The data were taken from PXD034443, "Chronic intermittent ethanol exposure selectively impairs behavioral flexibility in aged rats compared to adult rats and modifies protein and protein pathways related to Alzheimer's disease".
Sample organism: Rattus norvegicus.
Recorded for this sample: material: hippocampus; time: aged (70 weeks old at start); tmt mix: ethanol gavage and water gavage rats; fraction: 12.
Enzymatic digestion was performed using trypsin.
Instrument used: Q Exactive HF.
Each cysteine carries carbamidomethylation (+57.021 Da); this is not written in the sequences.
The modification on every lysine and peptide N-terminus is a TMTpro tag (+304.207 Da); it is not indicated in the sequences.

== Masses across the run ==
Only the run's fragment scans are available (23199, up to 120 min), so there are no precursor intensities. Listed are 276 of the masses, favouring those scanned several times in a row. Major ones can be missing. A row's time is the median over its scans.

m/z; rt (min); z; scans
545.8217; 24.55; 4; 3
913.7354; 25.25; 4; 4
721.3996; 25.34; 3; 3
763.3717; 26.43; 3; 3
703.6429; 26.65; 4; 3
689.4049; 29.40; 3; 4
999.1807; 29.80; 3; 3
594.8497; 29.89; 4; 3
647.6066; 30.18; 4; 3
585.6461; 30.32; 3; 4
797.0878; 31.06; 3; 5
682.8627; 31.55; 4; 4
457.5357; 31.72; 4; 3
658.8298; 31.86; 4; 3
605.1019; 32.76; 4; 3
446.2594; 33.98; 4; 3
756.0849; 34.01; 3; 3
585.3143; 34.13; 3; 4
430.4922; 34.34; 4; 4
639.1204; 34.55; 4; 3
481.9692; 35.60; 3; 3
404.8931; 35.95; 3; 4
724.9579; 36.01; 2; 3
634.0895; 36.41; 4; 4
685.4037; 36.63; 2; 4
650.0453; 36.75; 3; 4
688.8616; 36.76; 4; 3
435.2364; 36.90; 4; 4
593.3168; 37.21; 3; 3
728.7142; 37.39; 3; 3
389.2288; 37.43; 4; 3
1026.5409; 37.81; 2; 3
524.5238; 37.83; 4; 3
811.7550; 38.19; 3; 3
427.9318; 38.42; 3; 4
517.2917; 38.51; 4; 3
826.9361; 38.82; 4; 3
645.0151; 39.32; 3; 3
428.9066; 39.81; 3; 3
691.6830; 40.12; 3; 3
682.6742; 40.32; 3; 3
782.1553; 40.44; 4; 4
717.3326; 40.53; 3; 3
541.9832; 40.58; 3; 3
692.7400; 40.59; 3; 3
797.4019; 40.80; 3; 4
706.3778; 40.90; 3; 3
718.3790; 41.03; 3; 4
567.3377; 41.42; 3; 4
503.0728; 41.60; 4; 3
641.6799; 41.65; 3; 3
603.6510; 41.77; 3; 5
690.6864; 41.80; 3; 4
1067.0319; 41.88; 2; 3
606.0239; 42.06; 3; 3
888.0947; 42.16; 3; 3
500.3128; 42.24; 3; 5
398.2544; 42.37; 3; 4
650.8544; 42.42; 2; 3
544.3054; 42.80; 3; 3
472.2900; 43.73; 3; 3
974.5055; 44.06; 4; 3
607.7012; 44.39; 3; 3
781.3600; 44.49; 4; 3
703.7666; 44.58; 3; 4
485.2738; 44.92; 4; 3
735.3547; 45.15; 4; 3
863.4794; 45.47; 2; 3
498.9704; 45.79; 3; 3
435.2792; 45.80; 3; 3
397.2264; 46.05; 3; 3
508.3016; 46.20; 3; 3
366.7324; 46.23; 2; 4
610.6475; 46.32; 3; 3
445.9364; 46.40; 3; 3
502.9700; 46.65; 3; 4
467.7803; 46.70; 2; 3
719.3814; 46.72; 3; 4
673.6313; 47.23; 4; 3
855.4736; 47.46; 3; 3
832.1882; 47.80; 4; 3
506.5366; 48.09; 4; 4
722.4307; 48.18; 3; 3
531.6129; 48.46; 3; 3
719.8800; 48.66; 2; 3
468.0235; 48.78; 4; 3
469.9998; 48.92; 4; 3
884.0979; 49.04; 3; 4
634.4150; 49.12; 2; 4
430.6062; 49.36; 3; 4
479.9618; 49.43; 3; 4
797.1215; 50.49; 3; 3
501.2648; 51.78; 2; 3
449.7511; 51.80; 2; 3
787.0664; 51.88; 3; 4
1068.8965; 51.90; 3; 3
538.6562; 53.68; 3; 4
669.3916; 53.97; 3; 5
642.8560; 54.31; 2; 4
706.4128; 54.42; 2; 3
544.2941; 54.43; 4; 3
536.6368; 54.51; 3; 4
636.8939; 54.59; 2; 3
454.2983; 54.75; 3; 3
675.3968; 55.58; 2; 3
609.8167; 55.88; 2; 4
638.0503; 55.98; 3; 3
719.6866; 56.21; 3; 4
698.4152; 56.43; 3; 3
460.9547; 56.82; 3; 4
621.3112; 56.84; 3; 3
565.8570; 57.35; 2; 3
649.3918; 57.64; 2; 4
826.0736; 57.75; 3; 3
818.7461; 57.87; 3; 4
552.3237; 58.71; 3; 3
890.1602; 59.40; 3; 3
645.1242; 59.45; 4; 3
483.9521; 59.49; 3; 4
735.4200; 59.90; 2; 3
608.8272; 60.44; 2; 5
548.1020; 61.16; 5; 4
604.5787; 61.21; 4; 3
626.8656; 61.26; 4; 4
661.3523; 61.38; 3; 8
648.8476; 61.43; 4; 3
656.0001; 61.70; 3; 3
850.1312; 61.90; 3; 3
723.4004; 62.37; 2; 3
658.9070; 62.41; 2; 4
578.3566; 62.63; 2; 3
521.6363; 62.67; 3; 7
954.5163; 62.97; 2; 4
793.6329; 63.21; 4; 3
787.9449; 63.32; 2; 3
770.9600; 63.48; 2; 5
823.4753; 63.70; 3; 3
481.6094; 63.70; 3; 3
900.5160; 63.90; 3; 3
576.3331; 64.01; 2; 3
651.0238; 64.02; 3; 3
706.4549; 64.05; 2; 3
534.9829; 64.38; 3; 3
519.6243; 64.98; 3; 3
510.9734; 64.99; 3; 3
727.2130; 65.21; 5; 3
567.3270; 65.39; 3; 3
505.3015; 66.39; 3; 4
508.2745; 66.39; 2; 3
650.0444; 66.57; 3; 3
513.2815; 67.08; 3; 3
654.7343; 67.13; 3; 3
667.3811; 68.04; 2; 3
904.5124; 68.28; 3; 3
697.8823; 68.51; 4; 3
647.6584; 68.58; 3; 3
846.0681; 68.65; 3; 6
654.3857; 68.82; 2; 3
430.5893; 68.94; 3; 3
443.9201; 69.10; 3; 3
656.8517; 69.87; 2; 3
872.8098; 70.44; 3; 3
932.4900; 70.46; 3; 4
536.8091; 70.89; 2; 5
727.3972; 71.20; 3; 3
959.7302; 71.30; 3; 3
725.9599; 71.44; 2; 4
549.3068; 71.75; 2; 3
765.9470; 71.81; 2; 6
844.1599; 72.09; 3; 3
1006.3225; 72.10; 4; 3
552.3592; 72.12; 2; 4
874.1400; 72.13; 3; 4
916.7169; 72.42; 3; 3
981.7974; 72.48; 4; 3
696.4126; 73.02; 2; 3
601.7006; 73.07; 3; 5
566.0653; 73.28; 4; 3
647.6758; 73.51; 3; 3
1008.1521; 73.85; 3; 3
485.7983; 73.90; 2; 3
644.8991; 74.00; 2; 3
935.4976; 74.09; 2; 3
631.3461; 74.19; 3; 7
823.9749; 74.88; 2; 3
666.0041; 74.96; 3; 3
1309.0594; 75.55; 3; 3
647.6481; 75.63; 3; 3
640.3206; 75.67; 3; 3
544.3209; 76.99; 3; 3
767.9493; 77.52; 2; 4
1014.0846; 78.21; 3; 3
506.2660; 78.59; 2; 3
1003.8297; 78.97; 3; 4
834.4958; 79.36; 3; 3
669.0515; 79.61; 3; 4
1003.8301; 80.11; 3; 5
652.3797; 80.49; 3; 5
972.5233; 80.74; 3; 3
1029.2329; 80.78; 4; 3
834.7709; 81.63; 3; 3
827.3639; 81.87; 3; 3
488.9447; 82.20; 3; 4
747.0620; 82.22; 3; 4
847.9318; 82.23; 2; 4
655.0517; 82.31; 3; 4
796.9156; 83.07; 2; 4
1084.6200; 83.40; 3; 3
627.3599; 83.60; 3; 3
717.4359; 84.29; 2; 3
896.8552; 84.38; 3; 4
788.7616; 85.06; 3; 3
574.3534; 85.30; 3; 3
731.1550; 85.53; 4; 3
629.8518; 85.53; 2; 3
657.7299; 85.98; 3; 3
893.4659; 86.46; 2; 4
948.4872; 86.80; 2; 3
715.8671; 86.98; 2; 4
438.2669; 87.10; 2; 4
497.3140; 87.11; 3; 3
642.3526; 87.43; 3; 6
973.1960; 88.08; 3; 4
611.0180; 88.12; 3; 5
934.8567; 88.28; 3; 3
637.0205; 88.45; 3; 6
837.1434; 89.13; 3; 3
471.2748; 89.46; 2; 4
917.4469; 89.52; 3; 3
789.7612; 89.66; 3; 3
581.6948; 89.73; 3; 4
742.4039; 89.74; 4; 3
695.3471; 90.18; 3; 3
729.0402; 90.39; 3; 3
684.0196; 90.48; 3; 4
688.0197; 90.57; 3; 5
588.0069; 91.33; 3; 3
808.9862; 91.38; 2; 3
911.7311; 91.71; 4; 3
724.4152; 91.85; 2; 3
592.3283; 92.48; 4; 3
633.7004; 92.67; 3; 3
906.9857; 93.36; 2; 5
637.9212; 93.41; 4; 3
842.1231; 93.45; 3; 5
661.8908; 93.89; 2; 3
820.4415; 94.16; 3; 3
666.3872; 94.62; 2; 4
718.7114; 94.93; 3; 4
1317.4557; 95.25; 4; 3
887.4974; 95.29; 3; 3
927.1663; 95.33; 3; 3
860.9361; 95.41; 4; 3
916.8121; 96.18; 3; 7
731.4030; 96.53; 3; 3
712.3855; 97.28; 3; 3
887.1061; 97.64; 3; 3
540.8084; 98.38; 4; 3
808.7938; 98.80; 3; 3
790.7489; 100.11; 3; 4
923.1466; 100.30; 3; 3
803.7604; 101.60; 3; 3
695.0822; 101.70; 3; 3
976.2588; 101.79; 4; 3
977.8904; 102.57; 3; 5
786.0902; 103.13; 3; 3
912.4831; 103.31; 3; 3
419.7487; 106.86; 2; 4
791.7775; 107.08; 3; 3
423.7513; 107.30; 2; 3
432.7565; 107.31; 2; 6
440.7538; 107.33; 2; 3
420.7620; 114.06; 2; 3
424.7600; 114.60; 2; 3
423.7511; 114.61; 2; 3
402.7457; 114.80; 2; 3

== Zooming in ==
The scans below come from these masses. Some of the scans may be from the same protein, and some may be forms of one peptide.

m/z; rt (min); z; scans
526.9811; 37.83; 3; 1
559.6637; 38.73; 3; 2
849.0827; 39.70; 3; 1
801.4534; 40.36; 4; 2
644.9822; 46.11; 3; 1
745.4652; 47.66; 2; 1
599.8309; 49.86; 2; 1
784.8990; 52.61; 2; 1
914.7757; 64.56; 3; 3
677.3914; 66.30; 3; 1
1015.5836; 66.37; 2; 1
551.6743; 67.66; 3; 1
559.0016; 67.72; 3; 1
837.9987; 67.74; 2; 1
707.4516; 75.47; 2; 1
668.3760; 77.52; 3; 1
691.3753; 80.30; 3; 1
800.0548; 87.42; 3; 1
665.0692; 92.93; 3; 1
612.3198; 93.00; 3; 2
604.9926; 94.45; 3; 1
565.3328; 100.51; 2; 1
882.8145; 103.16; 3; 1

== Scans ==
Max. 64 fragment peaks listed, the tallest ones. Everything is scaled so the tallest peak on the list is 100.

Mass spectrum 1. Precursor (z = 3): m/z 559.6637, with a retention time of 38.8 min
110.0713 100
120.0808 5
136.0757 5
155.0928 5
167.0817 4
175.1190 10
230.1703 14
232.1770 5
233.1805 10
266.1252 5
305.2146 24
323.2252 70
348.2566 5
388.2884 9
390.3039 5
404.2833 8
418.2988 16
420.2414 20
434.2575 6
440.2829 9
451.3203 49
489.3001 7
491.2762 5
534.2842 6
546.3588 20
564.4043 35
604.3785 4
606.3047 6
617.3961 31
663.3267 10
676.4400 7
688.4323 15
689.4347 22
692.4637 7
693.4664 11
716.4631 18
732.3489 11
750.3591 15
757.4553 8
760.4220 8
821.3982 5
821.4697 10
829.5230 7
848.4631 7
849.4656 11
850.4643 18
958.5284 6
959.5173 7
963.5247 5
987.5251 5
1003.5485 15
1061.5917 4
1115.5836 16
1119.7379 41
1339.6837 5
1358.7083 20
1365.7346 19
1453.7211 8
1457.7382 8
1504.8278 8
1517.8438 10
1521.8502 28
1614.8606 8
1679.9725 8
Possible identities:
1. LQAACHQLK (prob. 99%)
Protein: Nucleolar protein 6 (Nol6, A0A0G2QC27)
Annotated peaks: 110.0713: Imm-H | 305.2146: tag ion | 390.3039: a1 | 418.2988: b1 | 451.3203: y1 | 546.3588: b2 | 564.4043: y2 | 617.3961: b3 | 688.4323: b4 | 692.4637: y3 | 829.5230: y4 | 848.4631: b5

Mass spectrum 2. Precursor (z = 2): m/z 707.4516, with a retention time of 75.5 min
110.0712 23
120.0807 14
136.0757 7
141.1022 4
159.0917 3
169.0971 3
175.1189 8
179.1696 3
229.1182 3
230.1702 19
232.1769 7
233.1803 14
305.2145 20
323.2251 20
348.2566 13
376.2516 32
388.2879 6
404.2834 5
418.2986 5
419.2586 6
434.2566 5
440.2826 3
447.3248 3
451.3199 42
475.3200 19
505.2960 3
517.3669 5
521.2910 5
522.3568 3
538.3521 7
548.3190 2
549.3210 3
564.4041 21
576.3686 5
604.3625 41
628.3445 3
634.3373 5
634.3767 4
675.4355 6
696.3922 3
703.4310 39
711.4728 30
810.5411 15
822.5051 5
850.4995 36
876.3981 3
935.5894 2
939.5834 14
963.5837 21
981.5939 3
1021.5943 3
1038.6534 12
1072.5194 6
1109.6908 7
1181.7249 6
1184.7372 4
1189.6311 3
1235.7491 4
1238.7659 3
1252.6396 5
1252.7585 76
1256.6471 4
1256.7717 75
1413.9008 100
Possible identities:
1. AVEVFLK (prob. 99%)
Protein: Kinase non-catalytic C-lobe domain-containing protein 1 (Kndc1, D4A8Q2)
Annotated peaks: 120.0807: Imm-F | 229.1182: int(VE) | 305.2145: tag ion | 348.2566: a1 | 376.2516: b1 | 447.3248: a2 | 451.3199: y1 | 475.3200: b2 | 564.4041: y2 | 576.3686: a3 | 604.3625: b3 | 675.4355: a4 | 703.4310: b4 | 711.4728: y3 | 810.5411: y4 | 822.5051: a5 | 850.4995: b5 | 935.5894: a6 | 939.5834: y5 | 963.5837: b6 | 1038.6534: y6 | 1413.9008: parent

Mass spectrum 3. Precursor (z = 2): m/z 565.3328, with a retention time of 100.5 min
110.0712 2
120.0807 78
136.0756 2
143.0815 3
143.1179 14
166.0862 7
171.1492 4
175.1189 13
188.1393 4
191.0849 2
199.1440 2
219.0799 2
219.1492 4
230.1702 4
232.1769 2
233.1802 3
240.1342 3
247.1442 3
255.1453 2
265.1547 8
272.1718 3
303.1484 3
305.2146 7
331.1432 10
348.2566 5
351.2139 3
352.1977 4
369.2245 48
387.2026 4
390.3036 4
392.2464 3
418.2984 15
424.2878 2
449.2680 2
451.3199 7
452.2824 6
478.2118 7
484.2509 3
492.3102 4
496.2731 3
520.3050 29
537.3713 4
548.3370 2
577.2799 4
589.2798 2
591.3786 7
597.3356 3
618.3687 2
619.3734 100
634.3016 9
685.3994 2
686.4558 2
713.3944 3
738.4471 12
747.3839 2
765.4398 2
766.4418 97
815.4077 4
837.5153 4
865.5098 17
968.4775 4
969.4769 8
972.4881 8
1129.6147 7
Possible identities:
1. SGAVFVVF (prob. 99%)
Protein: UBX domain-containing protein 4 (Ubxn4, Q5HZY0)
Annotated peaks: 120.0807: Imm-F | 166.0862: y1 | 171.1492: int(VV-CO) | 199.1440: int(VV) | 247.1442: y2-H2O | 265.1547: y2 | 305.2146: tag ion | 392.2464: b1 | 449.2680: b2 | 492.3102: a3 | 520.3050: b3 | 591.3786: a4 | 619.3734: b4 | 738.4471: a5 | 766.4418: b5 | 837.5153: a6 | 865.5098: b6

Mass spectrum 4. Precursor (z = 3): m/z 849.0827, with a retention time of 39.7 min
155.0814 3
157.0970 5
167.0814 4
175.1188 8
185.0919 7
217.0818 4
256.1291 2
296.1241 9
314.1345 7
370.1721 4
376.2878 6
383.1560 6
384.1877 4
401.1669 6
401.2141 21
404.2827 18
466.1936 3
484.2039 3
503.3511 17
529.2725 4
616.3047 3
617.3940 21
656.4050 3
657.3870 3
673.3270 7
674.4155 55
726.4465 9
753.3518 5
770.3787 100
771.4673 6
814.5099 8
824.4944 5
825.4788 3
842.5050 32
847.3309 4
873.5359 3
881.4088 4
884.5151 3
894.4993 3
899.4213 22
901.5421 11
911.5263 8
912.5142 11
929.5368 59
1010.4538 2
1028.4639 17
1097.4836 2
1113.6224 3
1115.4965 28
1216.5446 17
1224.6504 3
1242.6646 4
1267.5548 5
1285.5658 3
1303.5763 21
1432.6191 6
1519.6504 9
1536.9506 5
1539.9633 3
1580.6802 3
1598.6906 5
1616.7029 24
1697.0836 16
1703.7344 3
Possible identities:
1. VVNGPASPSESTSEEPGSQPER (prob. 99%)
Protein: Kinase non-catalytic C-lobe domain-containing protein 1 (Kndc1, D4A8Q2)
Annotated peaks: 155.0814: int(GP) | 157.0970: int(SP-CO) | 167.0814: int(SP-H2O) | 175.1188: y1 | 185.0919: int(SP) | 217.0818: int(SE) | 256.1291: int(PAS) | 296.1241: int(PSE-H2O) | 314.1345: int(PSE) | 370.1721: int(PGSQ) | 376.2878: a1 | 384.1877: y3-NH3 | 401.1669: int(SPSE) | 401.2141: y3 | 404.2827: b1 | 503.3511: b2 | 529.2725: y4 | 616.3047: y5 | 617.3940: b3 | 656.4050: b4-H2O | 657.3870: b4-NH3 | 673.3270: y6 | 674.4155: b4 | 753.3518: y7-NH3 | 770.3787: y7 | 771.4673: b5 | 814.5099: a6 | 824.4944: b6-H2O | 825.4788: b6-NH3 | 842.5050: b6 | 881.4088: y8-H2O | 899.4213: y8 | 901.5421: a7 | 911.5263: b7-H2O | 912.5142: b7-NH3 | 929.5368: b7 | 1010.4538: y9-H2O | 1028.4639: y9 | 1097.4836: y10-H2O | 1113.6224: b9 | 1115.4965: y10 | 1216.5446: y11 | 1224.6504: b10-H2O | 1242.6646: b10 | 1285.5658: y12-H2O | 1303.5763: y12 | 1432.6191: y13 | 1519.6504: y14 | 1598.6906: y15-H2O | 1616.7029: y15 | 1703.7344: y16

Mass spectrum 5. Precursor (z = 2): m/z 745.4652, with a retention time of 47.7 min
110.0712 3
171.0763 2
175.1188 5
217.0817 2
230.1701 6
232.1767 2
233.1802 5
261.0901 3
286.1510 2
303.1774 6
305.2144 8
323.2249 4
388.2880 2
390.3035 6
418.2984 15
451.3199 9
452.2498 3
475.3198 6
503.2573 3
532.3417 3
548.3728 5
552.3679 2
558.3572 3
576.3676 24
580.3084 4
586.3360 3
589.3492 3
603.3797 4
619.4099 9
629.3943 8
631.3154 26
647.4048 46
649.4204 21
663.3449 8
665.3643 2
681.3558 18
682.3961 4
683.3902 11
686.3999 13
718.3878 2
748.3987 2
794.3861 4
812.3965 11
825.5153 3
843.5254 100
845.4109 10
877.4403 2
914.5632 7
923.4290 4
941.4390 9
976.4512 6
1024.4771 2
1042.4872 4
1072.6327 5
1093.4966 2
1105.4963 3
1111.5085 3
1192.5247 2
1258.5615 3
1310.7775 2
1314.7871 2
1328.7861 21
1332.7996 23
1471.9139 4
Possible identities:
1. LGTAPPPTK (prob. 99%)
Protein: Vacuolar protein sorting-associated protein 18 homolog (Vps18, F7F0E9)
Annotated peaks: 305.2144: tag ion | 390.3035: a1 | 418.2984: b1 | 451.3199: y1 | 475.3198: b2 | 548.3728: a3 | 552.3679: y2 | 558.3572: b3-H2O | 576.3676: b3 | 619.4099: a4 | 629.3943: b4-H2O | 647.4048: b4 | 649.4204: y3 | 825.5153: y5-H2O | 843.5254: y5 | 914.5632: y6 | 1072.6327: y8

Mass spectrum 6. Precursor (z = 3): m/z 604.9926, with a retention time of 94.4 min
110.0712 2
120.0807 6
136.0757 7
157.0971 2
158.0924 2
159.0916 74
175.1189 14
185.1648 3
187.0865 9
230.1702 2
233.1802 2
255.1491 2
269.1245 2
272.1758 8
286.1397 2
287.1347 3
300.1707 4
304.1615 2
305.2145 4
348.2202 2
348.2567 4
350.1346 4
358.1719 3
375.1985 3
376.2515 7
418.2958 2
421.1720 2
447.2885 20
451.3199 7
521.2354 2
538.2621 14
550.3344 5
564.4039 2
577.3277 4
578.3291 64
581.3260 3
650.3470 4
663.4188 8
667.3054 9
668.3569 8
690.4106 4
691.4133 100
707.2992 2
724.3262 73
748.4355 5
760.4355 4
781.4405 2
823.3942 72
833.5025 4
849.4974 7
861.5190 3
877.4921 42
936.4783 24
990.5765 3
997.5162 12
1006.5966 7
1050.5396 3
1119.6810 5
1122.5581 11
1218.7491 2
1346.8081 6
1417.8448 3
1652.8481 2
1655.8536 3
Possible identities:
1. AAMIWIVGEYAER (prob. 99%)
Protein: AP-2 complex subunit beta (Ap2b1, P62944) (or a close relative)
Annotated peaks: 136.0757: Imm-Y | 157.0971: int(VG) | 158.0924: y1-NH3 | 159.0916: Imm-W | 175.1189: y1 | 272.1758: int(IW-CO) | 286.1397: int(VGE) | 287.1347: y2-NH3 | 300.1707: int(IW) | 304.1615: y2 | 305.2145: tag ion | 348.2567: a1 | 350.1346: int(GEY) | 358.1719: y3-NH3 | 375.1985: y3 | 376.2515: b1 | 421.1720: int(GEYA) | 447.2885: b2 | 521.2354: y4-NH3 | 538.2621: y4 | 550.3344: a3 | 578.3291: b3 | 663.4188: a4 | 667.3054: y5 | 691.4133: b4 | 707.2992: y6-NH3 | 724.3262: y6 | 823.3942: y7 | 849.4974: a5 | 877.4921: b5 | 936.4783: y8 | 990.5765: b6 | 1122.5581: y9

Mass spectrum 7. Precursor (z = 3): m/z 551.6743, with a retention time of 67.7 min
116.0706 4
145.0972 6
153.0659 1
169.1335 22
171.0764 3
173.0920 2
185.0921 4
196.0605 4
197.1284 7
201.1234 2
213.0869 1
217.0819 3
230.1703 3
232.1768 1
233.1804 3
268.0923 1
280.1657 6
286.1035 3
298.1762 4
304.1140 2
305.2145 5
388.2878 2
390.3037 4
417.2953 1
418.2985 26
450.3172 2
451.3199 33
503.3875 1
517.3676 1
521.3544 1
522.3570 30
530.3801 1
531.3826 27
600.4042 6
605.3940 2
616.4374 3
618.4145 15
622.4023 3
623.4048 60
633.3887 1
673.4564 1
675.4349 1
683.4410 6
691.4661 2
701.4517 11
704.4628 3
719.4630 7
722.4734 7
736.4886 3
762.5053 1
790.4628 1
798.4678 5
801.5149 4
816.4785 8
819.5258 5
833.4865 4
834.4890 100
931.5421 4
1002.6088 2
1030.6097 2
Possible identities:
1. LLSTDPVTAK (prob. 99%)
Protein: AP-2 complex subunit beta (Ap2b1, P62944)
Annotated peaks: 145.0972: int(TA-CO) | 169.1335: int(PV-CO) | 173.0920: int(TA) | 185.0921: int(DP-CO) | 197.1284: int(PV) | 201.1234: int(LS) | 213.0869: int(DP) | 217.0819: int(TD) | 280.1657: int(PVT-H2O) | 286.1035: int(STD-H2O) | 298.1762: int(PVT) | 304.1140: int(STD) | 305.2145: tag ion | 390.3037: a1 | 418.2985: b1 | 451.3199: y1 | 503.3875: a2 | 522.3570: y2 | 531.3826: b2 | 600.4042: b3-H2O | 605.3940: y3-H2O | 618.4145: b3 | 623.4048: y3 | 691.4661: a4 | 701.4517: b4-H2O | 704.4628: y4-H2O | 719.4630: b4 | 722.4734: y4 | 801.5149: y5-H2O | 816.4785: b5-H2O | 819.5258: y5 | 834.4890: b5 | 931.5421: b6 | 1002.6088: a7 | 1030.6097: b7

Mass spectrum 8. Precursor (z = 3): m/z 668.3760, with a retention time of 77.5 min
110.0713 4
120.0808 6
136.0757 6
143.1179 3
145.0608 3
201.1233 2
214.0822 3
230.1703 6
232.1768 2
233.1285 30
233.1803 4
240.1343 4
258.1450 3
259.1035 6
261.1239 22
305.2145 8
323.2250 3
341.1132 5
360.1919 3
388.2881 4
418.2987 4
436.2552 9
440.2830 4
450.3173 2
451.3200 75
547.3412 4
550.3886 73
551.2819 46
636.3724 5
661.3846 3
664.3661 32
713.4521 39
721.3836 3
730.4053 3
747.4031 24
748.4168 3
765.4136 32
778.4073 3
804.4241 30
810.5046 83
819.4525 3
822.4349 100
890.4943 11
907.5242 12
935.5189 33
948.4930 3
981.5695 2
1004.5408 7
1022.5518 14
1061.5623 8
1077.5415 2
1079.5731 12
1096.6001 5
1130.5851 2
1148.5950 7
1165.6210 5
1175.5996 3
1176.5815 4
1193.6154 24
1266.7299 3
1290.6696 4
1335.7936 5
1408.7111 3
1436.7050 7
Possible identities:
1. MDITGLSGNPYVK (prob. 99%)
Protein: Synaptotagmin-11 (Syt11, O08835)
Annotated peaks: 136.0757: Imm-Y | 145.0608: int(SG) | 201.1233: int(LS) | 233.1285: int(PY-CO) | 240.1343: int(GLS-H2O) | 258.1450: int(GLS) | 259.1035: int(SGN) | 261.1239: int(PY) | 305.2145: tag ion | 360.1919: int(PYV) | 436.2552: b1 | 451.3200: y1 | 550.3886: y2 | 551.2819: b2 | 636.3724: a3 | 664.3661: b3 | 713.4521: y3 | 747.4031: b4-H2O | 765.4136: b4 | 804.4241: b5-H2O | 810.5046: y4 | 822.4349: b5 | 907.5242: y5-NH3 | 935.5189: b6 | 981.5695: y6 | 1004.5408: b7-H2O | 1022.5518: b7 | 1061.5623: b8-H2O | 1079.5731: b8 | 1165.6210: a9 | 1175.5996: b9-H2O | 1176.5815: b9-NH3 | 1193.6154: b9 | 1290.6696: b10 | 1436.7050: b11-NH3

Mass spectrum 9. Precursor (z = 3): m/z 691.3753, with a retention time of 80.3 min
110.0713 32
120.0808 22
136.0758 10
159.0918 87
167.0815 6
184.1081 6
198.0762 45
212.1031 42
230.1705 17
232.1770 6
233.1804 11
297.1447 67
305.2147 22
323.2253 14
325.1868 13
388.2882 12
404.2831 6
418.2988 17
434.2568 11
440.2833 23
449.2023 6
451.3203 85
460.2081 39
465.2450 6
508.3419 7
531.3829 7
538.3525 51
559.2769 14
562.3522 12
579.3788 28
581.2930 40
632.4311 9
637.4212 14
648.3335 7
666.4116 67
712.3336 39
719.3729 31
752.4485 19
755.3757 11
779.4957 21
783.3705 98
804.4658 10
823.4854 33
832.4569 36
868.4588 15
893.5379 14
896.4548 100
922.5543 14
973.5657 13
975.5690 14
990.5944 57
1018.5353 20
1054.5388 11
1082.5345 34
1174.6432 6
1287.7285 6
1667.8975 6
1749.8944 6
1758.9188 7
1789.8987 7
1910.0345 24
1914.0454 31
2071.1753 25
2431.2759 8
Possible identities:
1. EM[Oxidation]MAIWPNLSQK (prob. 98%)
Protein: Voltage-dependent P/Q-type calcium channel subunit alpha-1A (Cacna1a, P54282)
Annotated peaks: 159.0918: Imm-W | 184.1081: int(PN-CO) | 212.1031: int(PN) | 305.2147: tag ion | 325.1868: int(PNL) | 434.2568: b1 | 451.3203: y1 | 562.3522: y2-NH3 | 579.3788: y2 | 581.2930: b2 | 648.3335: b3-CH4SO | 666.4116: y3 | 712.3336: b3 | 719.3729: b4-CH4SO | 755.3757: a4 | 779.4957: y4 | 783.3705: b4 | 832.4569: b5-CH4SO | 868.4588: a5 | 893.5379: y5 | 896.4548: b5 | 973.5657: y6-NH3 | 990.5944: y6 | 1018.5353: b6-CH4SO | 1054.5388: a6 | 1082.5345: b6

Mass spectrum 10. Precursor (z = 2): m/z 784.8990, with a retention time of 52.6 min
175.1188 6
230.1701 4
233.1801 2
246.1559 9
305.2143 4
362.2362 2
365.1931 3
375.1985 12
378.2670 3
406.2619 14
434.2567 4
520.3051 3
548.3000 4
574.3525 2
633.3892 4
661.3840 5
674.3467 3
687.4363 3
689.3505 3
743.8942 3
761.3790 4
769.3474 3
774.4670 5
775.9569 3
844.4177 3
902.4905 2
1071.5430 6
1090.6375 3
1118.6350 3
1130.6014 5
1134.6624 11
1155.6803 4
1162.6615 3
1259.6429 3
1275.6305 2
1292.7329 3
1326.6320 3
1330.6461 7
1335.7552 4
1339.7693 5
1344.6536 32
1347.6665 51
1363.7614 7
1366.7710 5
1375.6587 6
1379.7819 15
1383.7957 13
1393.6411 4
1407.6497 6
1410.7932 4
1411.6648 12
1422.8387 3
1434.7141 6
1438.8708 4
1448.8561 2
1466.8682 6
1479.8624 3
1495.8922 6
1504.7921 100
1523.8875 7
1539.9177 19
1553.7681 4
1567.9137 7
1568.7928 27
Possible identities:
1. ENLM[Oxidation]SALDEAR (prob. 90%)
Protein: Trifunctional purine biosynthetic protein adenosine-3 (Gart, A6JLG8)
Annotated peaks: 175.1188: y1 | 246.1559: y2 | 305.2143: tag ion | 375.1985: y3 | 406.2619: a1 | 434.2567: b1 | 520.3051: a2 | 548.3000: b2 | 633.3892: a3 | 661.3840: b3 | 674.3467: y6 | 761.3790: y7 | 844.4177: y8-CH4SO | 902.4905: b6-CH4SO | 1071.5430: y10-CH4SO | 1130.6014: b8-CH4SO | 1259.6429: b9-CH4SO | 1568.7928: parent

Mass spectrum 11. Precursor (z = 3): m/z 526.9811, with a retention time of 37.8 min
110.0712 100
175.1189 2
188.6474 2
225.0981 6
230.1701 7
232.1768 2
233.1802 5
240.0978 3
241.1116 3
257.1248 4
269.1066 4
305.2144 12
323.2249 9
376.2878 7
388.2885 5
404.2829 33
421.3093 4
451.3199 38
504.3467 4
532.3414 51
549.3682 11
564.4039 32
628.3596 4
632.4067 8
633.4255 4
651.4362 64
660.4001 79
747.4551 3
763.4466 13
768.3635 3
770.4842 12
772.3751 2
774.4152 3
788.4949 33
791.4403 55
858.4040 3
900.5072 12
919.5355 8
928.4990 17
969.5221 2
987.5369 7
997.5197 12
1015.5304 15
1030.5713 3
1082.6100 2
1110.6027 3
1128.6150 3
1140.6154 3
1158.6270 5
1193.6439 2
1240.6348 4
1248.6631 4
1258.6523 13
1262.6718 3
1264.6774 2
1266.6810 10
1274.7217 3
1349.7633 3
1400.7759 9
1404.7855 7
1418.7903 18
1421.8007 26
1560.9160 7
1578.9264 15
Possible identities:
1. VQQMHSLK (prob. 99%)
Protein: UBX domain-containing protein 4 (Ubxn4, Q5HZY0)
Annotated peaks: 110.0712: Imm-H | 225.0981: int(HS) | 241.1116: int(MH-CO) | 257.1248: int(QQ) | 269.1066: int(MH) | 305.2144: tag ion | 376.2878: a1 | 404.2829: b1 | 451.3199: y1 | 504.3467: a2 | 532.3414: b2 | 564.4039: y2 | 632.4067: a3 | 633.4255: y3-H2O | 651.4362: y3 | 660.4001: b3 | 763.4466: a4 | 770.4842: y4-H2O | 774.4152: b4-NH3 | 788.4949: y4 | 791.4403: b4 | 900.5072: a5 | 919.5355: y5 | 928.4990: b5 | 987.5369: a6 | 997.5197: b6-H2O | 1015.5304: b6 | 1030.5713: y6-NH3 | 1110.6027: b7-H2O | 1128.6150: b7 | 1158.6270: y7-NH3 | 1578.9264: parent

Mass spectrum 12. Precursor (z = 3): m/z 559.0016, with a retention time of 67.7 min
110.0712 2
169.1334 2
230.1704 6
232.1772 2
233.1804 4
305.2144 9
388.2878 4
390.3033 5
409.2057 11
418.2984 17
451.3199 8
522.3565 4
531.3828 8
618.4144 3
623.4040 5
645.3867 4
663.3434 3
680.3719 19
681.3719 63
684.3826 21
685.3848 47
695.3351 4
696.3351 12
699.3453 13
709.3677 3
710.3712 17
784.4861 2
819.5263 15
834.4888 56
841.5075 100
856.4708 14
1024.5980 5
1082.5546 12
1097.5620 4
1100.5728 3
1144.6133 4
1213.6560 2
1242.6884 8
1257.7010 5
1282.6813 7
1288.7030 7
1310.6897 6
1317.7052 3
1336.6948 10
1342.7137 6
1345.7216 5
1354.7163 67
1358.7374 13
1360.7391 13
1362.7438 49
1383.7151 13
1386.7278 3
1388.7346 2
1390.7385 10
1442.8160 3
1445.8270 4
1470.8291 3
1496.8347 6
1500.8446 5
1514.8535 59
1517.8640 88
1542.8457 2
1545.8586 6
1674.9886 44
Possible identities:
1. LLSTDPVTAK + a sodium ion in place of a proton (+21.982 Da) (site open) (prob. 40%)
2. none of these (prob. 60%)
Protein: AP-2 complex subunit beta (Ap2b1, P62944), if the peptide is right
Annotated peaks: 305.2144: tag ion | 390.3033: a1 | 418.2984: b1 | 451.3199: y1 | 522.3565: y2 | 531.3828: b2 | 618.4144: b3 | 623.4040: y3 | 819.5263: y5 | 856.4708: b5 | 1144.6133: y8 | 1257.7010: y9 | 1674.9886: parent

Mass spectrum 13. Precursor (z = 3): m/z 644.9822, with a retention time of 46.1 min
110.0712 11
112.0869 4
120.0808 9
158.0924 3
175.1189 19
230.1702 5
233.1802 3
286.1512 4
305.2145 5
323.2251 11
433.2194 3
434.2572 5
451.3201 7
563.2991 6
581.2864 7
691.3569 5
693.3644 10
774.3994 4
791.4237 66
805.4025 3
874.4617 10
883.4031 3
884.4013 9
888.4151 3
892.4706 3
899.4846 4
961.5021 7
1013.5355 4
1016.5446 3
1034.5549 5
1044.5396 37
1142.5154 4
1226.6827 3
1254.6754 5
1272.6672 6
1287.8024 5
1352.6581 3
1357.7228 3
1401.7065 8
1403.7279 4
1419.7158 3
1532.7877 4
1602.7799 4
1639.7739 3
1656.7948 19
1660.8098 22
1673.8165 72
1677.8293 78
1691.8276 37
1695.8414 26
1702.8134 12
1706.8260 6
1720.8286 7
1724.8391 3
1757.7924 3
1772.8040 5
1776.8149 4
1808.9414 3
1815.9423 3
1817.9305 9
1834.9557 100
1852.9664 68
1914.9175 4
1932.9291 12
Possible identities:
1. EEQNRT[Phospho]PLMFQR (prob. 98%)
Protein: Voltage-dependent P/Q-type calcium channel subunit alpha-1A (Cacna1a, P54282)
Annotated peaks: 112.0869: Imm-R-NH3 | 120.0808: Imm-F | 158.0924: y1-NH3 | 175.1189: y1 | 286.1512: y2-NH3 | 305.2145: tag ion | 433.2194: y3-NH3 | 434.2572: b1 | 563.2991: b2 | 581.2864: y4 | 691.3569: b3 | 693.3644: b9-H3PO4 2+ | 774.3994: y6-NH3 | 791.4237: y6 | 805.4025: b4 | 874.4617: y7-H3PO4 | 961.5021: b5 | 1044.5396: b6-H3PO4 | 1142.5154: b6 | 1254.6754: b8-H3PO4 | 1272.6672: y10-H3PO4 | 1352.6581: b8 | 1401.7065: y11-H3PO4 | 1532.7877: b10-H3PO4 | 1932.9291: parent

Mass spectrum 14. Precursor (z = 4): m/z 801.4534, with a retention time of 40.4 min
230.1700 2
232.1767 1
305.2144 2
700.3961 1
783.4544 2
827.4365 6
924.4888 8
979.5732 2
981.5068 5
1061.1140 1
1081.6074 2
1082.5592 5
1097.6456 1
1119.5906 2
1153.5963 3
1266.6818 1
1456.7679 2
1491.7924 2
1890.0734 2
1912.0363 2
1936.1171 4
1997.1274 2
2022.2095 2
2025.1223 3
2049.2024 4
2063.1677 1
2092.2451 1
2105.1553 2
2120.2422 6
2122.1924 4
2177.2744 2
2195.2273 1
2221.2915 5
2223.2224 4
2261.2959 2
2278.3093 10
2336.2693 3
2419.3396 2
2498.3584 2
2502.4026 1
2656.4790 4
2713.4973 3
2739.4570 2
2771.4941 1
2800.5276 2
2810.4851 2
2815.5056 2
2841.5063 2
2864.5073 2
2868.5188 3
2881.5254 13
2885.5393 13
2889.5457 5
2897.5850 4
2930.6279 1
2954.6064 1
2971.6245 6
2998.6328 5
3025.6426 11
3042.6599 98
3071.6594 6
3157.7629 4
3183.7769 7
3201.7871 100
Possible identities:
1. KSSADSTSARPSQIPTPVGSSTK at M+1 (prob. 70%)
2. none of these (prob. 30%)
Protein: Adenomatous polyposis coli protein (Apc, P70478), if the peptide is right
Annotated peaks: 305.2144: tag ion | 783.4544: y5 | 979.5732: y7 | 1097.6456: b5 | 1912.0363: b13 | 1997.1274: a14 | 2025.1223: b14 | 2105.1553: y18 | 2122.1924: b15 | 2195.2273: a16 | 2223.2224: b16 | 2419.3396: b18 | 3201.7871: parent

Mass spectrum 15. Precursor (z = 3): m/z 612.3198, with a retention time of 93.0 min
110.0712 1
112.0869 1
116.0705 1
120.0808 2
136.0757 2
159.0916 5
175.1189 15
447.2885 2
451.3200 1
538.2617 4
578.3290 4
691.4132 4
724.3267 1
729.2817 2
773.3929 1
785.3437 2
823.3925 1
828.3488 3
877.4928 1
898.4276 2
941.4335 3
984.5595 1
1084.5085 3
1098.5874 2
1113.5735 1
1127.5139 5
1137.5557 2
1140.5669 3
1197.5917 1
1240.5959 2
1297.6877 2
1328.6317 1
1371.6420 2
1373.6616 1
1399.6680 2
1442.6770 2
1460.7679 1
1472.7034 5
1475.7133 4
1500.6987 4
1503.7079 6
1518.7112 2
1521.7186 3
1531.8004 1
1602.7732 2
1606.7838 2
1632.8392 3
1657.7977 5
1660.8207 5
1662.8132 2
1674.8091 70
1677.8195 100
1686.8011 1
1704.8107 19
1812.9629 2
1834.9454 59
Possible identities: not identified

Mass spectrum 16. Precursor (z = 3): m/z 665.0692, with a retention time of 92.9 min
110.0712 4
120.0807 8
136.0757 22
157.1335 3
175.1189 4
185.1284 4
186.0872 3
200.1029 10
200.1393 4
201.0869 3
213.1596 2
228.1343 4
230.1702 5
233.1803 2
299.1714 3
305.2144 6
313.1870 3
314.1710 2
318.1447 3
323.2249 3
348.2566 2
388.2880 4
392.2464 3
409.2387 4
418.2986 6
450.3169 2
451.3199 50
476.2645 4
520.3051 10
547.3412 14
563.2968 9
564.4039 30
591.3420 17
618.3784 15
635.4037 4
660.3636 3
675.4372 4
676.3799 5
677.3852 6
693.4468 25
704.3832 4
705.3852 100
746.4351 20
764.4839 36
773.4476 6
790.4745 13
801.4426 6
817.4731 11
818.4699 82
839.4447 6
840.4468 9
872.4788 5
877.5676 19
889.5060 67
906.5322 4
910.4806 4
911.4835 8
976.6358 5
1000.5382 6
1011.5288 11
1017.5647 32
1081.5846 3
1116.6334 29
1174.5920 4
Possible identities:
1. SQANIAQVLAELK (prob. 99%)
Protein: AP-2 complex subunit beta (Ap2b1, P62944) (or a close relative)
Annotated peaks: 157.1335: int(IA-CO) | 185.1284: int(IA) | 186.0872: int(AN) | 200.1029: int(QA) | 200.1393: int(NI-CO) | 201.0869: int(AE) | 213.1596: int(VL) | 228.1343: int(NI) | 299.1714: int(ANI) | 305.2144: tag ion | 313.1870: int(IAQ) | 314.1710: int(LAE) | 392.2464: b1 | 451.3199: y1 | 520.3051: b2 | 564.4039: y2 | 591.3420: b3 | 675.4372: y3-H2O | 677.3852: a4 | 693.4468: y3 | 705.3852: b4 | 764.4839: y4 | 790.4745: a5 | 801.4426: b5-NH3 | 818.4699: b5 | 872.4788: b6-NH3 | 877.5676: y5 | 889.5060: b6 | 976.6358: y6 | 1000.5382: b7-NH3 | 1017.5647: b7 | 1116.6334: b8

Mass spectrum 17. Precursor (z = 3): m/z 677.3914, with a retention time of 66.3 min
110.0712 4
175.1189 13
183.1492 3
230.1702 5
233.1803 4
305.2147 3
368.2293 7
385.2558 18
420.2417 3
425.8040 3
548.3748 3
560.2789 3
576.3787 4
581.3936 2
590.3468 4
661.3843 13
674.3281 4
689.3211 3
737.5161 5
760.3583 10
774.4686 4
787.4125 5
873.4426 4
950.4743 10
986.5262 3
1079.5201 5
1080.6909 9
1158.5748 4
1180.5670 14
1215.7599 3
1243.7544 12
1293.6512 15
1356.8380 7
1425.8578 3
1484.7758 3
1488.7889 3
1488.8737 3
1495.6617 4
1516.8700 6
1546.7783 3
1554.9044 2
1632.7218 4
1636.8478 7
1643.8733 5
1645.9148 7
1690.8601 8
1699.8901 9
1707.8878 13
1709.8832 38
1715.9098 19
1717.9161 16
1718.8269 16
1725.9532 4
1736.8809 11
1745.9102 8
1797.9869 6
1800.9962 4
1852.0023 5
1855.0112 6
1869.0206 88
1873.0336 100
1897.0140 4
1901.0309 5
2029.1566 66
Possible identities:
1. KITEYLCEPLR (prob. 99%)
Protein: AP-2 complex subunit beta (Ap2b1, P62944) (or a close relative)
Annotated peaks: 175.1189: y1 | 305.2147: tag ion | 368.2293: y3-NH3 | 385.2558: y3 | 425.8040: b2 2+ | 674.3281: y5 | 737.5161: b1 | 787.4125: y6 | 950.4743: y7 | 1079.5201: y8 | 1080.6909: b4 | 1180.5670: y9 | 1215.7599: a5 | 1243.7544: b5 | 1293.6512: y10 | 1356.8380: b6 | 1488.8737: a7 | 1516.8700: b7 | 1645.9148: b8

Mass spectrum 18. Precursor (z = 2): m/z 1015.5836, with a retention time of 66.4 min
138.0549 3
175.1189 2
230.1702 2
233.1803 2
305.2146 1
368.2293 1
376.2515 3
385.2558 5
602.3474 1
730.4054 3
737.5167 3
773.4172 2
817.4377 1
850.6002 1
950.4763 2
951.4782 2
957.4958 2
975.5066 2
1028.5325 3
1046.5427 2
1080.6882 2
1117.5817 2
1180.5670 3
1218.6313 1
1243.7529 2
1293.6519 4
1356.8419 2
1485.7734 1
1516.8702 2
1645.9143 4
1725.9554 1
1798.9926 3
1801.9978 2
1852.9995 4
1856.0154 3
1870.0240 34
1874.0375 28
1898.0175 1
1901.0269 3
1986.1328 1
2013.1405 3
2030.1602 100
The same neutral mass as scan 17, at another charge and at about the same time. Shared peaks include scan 17's b6, b7, b8, y1, y3, y7, y9 and y10.
Possible identities:
1. KITEYLCEPLR (prob. 90%)
Protein: AP-2 complex subunit beta (Ap2b1, P62944) (or a close relative)
Annotated peaks: 175.1189: y1 | 305.2146: tag ion | 368.2293: y3-NH3 | 385.2558: y3 | 737.5167: b1 | 850.6002: b2 | 950.4763: y7 | 951.4782: y7 isotope | 1080.6882: b4 | 1180.5670: y9 | 1243.7529: b5 | 1293.6519: y10 | 1356.8419: b6 | 1516.8702: b7 | 1645.9143: b8 | 2030.1602: parent

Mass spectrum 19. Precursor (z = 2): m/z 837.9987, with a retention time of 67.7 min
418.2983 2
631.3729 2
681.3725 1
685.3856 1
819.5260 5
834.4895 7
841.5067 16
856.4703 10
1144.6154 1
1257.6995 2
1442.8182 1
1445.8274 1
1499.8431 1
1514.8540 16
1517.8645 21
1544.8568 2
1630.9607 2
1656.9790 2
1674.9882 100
Possible identities:
1. LLSTDPVTAK with a sodium ion in place of a proton (+21.982 Da) (unlocalised) (prob. 40%)
2. none of these (prob. 60%)
Protein: AP-2 complex subunit beta (Ap2b1, P62944), if the peptide is right
Annotated peaks: 418.2983: b1 | 819.5260: y5 | 856.4703: b5 | 1144.6154: y8 | 1257.6995: y9 | 1674.9882: parent

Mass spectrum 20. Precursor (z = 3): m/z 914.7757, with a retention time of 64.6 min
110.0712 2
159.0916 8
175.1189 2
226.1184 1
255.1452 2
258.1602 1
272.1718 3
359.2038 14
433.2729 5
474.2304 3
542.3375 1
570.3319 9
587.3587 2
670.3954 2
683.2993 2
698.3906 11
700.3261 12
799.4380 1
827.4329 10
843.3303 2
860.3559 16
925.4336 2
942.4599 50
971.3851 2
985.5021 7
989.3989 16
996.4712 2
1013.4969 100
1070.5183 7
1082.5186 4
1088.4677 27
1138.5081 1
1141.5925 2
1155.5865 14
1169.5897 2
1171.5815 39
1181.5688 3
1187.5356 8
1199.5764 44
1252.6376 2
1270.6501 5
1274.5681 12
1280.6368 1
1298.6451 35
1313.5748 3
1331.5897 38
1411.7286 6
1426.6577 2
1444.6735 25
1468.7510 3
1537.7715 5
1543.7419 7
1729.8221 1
Possible identities:
1. QHQEDAWVIGSVVECPEDSPR (prob. 99%)
Protein: Trifunctional purine biosynthetic protein adenosine-3 (Gart, A6JLG8)
Annotated peaks: 110.0712: Imm-H | 159.0916: Imm-W | 175.1189: y1 | 255.1452: y2-NH3 | 272.1718: y2 | 359.2038: y3 | 433.2729: b1 | 474.2304: y4 | 542.3375: a2 | 570.3319: b2 | 670.3954: a3 | 683.2993: y6-NH3 | 698.3906: b3 | 700.3261: y6 | 799.4380: a4 | 827.4329: b4 | 843.3303: y7-NH3 | 860.3559: y7 | 925.4336: b5-NH3 | 942.4599: b5 | 971.3851: y8-H2O | 985.5021: a6 | 989.3989: y8 | 996.4712: b6-NH3 | 1013.4969: b6 | 1070.5183: b16 2+ | 1088.4677: y9 | 1171.5815: a7 | 1181.5688: b7-H2O | 1187.5356: y10 | 1199.5764: b7 | 1270.6501: a8 | 1274.5681: y11 | 1280.6368: b8-H2O | 1298.6451: b8 | 1313.5748: y12-H2O | 1331.5897: y12 | 1411.7286: b9 | 1426.6577: y13-H2O | 1444.6735: y13 | 1468.7510: b10 | 1537.7715: b11-H2O | 1543.7419: y14 | 1729.8221: y15

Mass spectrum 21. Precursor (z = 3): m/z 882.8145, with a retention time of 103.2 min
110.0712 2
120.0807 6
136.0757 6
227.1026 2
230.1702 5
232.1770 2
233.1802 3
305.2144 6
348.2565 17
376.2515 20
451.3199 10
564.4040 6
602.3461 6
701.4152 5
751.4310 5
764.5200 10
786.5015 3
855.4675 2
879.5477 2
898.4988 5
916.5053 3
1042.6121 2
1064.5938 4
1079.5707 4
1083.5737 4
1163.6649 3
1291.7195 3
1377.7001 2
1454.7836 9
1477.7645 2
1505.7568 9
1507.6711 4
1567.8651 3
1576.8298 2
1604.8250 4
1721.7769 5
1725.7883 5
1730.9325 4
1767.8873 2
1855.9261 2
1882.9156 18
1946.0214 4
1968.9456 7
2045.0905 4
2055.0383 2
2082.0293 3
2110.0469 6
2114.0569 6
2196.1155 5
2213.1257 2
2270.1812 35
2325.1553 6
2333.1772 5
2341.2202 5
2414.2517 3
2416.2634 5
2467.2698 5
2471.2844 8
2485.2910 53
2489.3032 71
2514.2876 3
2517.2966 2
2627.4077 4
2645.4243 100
Possible identities: no peptide assigned

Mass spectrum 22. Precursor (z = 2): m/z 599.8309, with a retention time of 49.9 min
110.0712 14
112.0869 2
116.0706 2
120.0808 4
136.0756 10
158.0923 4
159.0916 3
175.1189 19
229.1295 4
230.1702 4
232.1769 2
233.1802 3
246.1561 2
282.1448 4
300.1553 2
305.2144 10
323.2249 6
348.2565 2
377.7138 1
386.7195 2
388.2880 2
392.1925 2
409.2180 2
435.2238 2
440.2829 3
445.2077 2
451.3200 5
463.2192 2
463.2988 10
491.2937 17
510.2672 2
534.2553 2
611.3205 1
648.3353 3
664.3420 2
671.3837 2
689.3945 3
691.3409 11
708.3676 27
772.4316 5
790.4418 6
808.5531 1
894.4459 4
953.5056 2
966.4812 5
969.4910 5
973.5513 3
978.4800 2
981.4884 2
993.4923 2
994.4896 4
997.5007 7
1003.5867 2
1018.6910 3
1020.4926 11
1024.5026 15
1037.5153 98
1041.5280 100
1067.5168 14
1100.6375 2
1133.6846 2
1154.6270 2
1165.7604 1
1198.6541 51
Possible identities:
1. WPTTYAR (prob. 99%)
Protein: Voltage-dependent P/Q-type calcium channel subunit alpha-1A (Cacna1a, P54282)
Annotated peaks: 112.0869: Imm-R-NH3 | 136.0756: Imm-Y | 158.0923: y1-NH3 | 159.0916: Imm-W | 175.1189: y1 | 229.1295: y2-NH3 | 246.1561: y2 | 282.1448: int(PTT-H2O) | 300.1553: int(PTT) | 305.2144: tag ion | 392.1925: y3-NH3 | 409.2180: y3 | 463.2192: int(PTTY) | 463.2988: a1 | 491.2937: b1 | 510.2672: y4 | 534.2553: int(PTTYA) | 611.3205: y5 | 671.3837: b3-H2O | 689.3945: b3 | 691.3409: y6-NH3 | 708.3676: y6 | 772.4316: b4-H2O | 790.4418: b4 | 953.5056: b5 | 1198.6541: parent

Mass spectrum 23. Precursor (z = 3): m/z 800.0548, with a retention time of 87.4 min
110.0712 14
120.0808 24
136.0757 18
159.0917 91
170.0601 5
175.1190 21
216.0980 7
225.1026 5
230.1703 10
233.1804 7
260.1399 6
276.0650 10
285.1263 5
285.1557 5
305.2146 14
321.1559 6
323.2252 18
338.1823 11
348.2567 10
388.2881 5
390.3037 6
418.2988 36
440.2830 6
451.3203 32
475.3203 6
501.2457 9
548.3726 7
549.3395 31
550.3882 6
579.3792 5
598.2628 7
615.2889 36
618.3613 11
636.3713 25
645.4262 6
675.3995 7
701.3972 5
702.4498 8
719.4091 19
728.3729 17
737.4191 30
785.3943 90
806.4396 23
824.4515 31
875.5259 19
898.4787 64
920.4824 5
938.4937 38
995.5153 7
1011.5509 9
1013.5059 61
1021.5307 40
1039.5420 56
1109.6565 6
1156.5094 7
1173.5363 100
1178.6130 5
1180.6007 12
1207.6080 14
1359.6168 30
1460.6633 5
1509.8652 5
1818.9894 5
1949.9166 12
Possible identities:
1. LMSTSNTWCDLGINYYR (prob. 99%)
Protein: SKI3 subunit of superkiller complex (Skic3, D3ZL50)
Annotated peaks: 136.0757: Imm-Y | 159.0917: Imm-W | 175.1190: y1 | 216.0980: int(NT) | 276.0650: int(CD) | 285.1557: int(GIN) | 305.2146: tag ion | 321.1559: y2-NH3 | 338.1823: y2 | 390.3037: a1 | 418.2988: b1 | 501.2457: y3 | 549.3395: b2 | 598.2628: y4-NH3 | 615.2889: y4 | 618.3613: b3-H2O | 636.3713: b3 | 719.4091: b4-H2O | 728.3729: y5 | 737.4191: b4 | 785.3943: y6 | 806.4396: b5-H2O | 824.4515: b5 | 898.4787: y7 | 920.4824: b6-H2O | 938.4937: b6 | 1011.5509: a7 | 1013.5059: y8 | 1021.5307: b7-H2O | 1039.5420: b7 | 1156.5094: y9-NH3 | 1173.5363: y9 | 1207.6080: b8-H2O | 1359.6168: y10 | 1460.6633: y11

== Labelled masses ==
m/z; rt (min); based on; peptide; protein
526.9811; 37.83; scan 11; VQQMHSLK; Ubxn4
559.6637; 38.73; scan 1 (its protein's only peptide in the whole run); LQAACHQLK; Nol6 (rests on one peptide)
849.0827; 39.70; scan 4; VVNGPASPSESTSEEPGSQPER; Kndc1
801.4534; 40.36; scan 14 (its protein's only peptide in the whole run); KSSADSTSARPSQIPTPVGSSTK at M+1 (uncertain); Apc, if the peptide is right (rests on one peptide)
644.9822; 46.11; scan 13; EEQNRT[Phospho]PLMFQR; Cacna1a
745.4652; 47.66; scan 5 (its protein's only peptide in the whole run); LGTAPPPTK; Vps18 (rests on one peptide)
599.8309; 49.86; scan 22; WPTTYAR; Cacna1a
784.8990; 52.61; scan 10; ENLM[Oxidation]SALDEAR; Gart
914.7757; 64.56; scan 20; QHQEDAWVIGSVVECPEDSPR; Gart
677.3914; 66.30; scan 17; KITEYLCEPLR; Ap2b1 (or a close relative)
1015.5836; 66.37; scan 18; KITEYLCEPLR; Ap2b1 (or a close relative)
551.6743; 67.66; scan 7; LLSTDPVTAK; Ap2b1
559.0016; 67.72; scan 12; LLSTDPVTAK with a sodium ion in place of a proton (+21.982 Da); the site is not settled (only a guess); Ap2b1, if the peptide is right
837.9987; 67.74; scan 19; LLSTDPVTAK, carrying a sodium ion in place of a proton (+21.982 Da) at an undetermined site (only a guess); Ap2b1, if the peptide is right
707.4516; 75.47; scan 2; AVEVFLK; Kndc1
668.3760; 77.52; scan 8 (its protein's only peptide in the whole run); MDITGLSGNPYVK; Syt11 (rests on one peptide)
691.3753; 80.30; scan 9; EM[Oxidation]MAIWPNLSQK; Cacna1a
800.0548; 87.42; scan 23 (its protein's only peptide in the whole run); LMSTSNTWCDLGINYYR; Skic3 (rests on one peptide)
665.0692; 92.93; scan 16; SQANIAQVLAELK; Ap2b1 (or a close relative)
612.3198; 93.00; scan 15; unknown; -
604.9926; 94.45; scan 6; AAMIWIVGEYAER; Ap2b1 (or a close relative)
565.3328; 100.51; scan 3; SGAVFVVF; Ubxn4
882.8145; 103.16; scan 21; unknown; -

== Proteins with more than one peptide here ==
- Scans 2 and 4: 2 peptides of Kinase non-catalytic C-lobe domain-containing protein 1 (Kndc1, D4A8Q2). These scans cover residues 945-966 and 1611-1617 of its 1742 residues.
- Scans 3 and 11: 2 peptides of UBX domain-containing protein 4 (Ubxn4, Q5HZY0). These scans cover residues 18-25 and 109-116 of its 506 residues.
- Scans 6, 7, 16, 17 and 18: 4 peptides of AP-2 complex subunit beta (Ap2b1, P62944). These scans cover residues 117-127, 347-359, 446-458 and 529-538 of its 937 residues. 3 of the peptides could also come from a close relative. Scans 12 and 19 may belong here too.
- Scans 9, 13 and 22: 3 peptides of Voltage-dependent P/Q-type calcium channel subunit alpha-1A (Cacna1a, P54282). These scans cover residues 804-810, 1877-1888 and 1930-1941 of its 2212 residues.
- Scans 10 and 20: 2 peptides of Trifunctional purine biosynthetic protein adenosine-3 (Gart, A6JLG8). These scans cover residues 394-404 and 755-775 of its 1010 residues.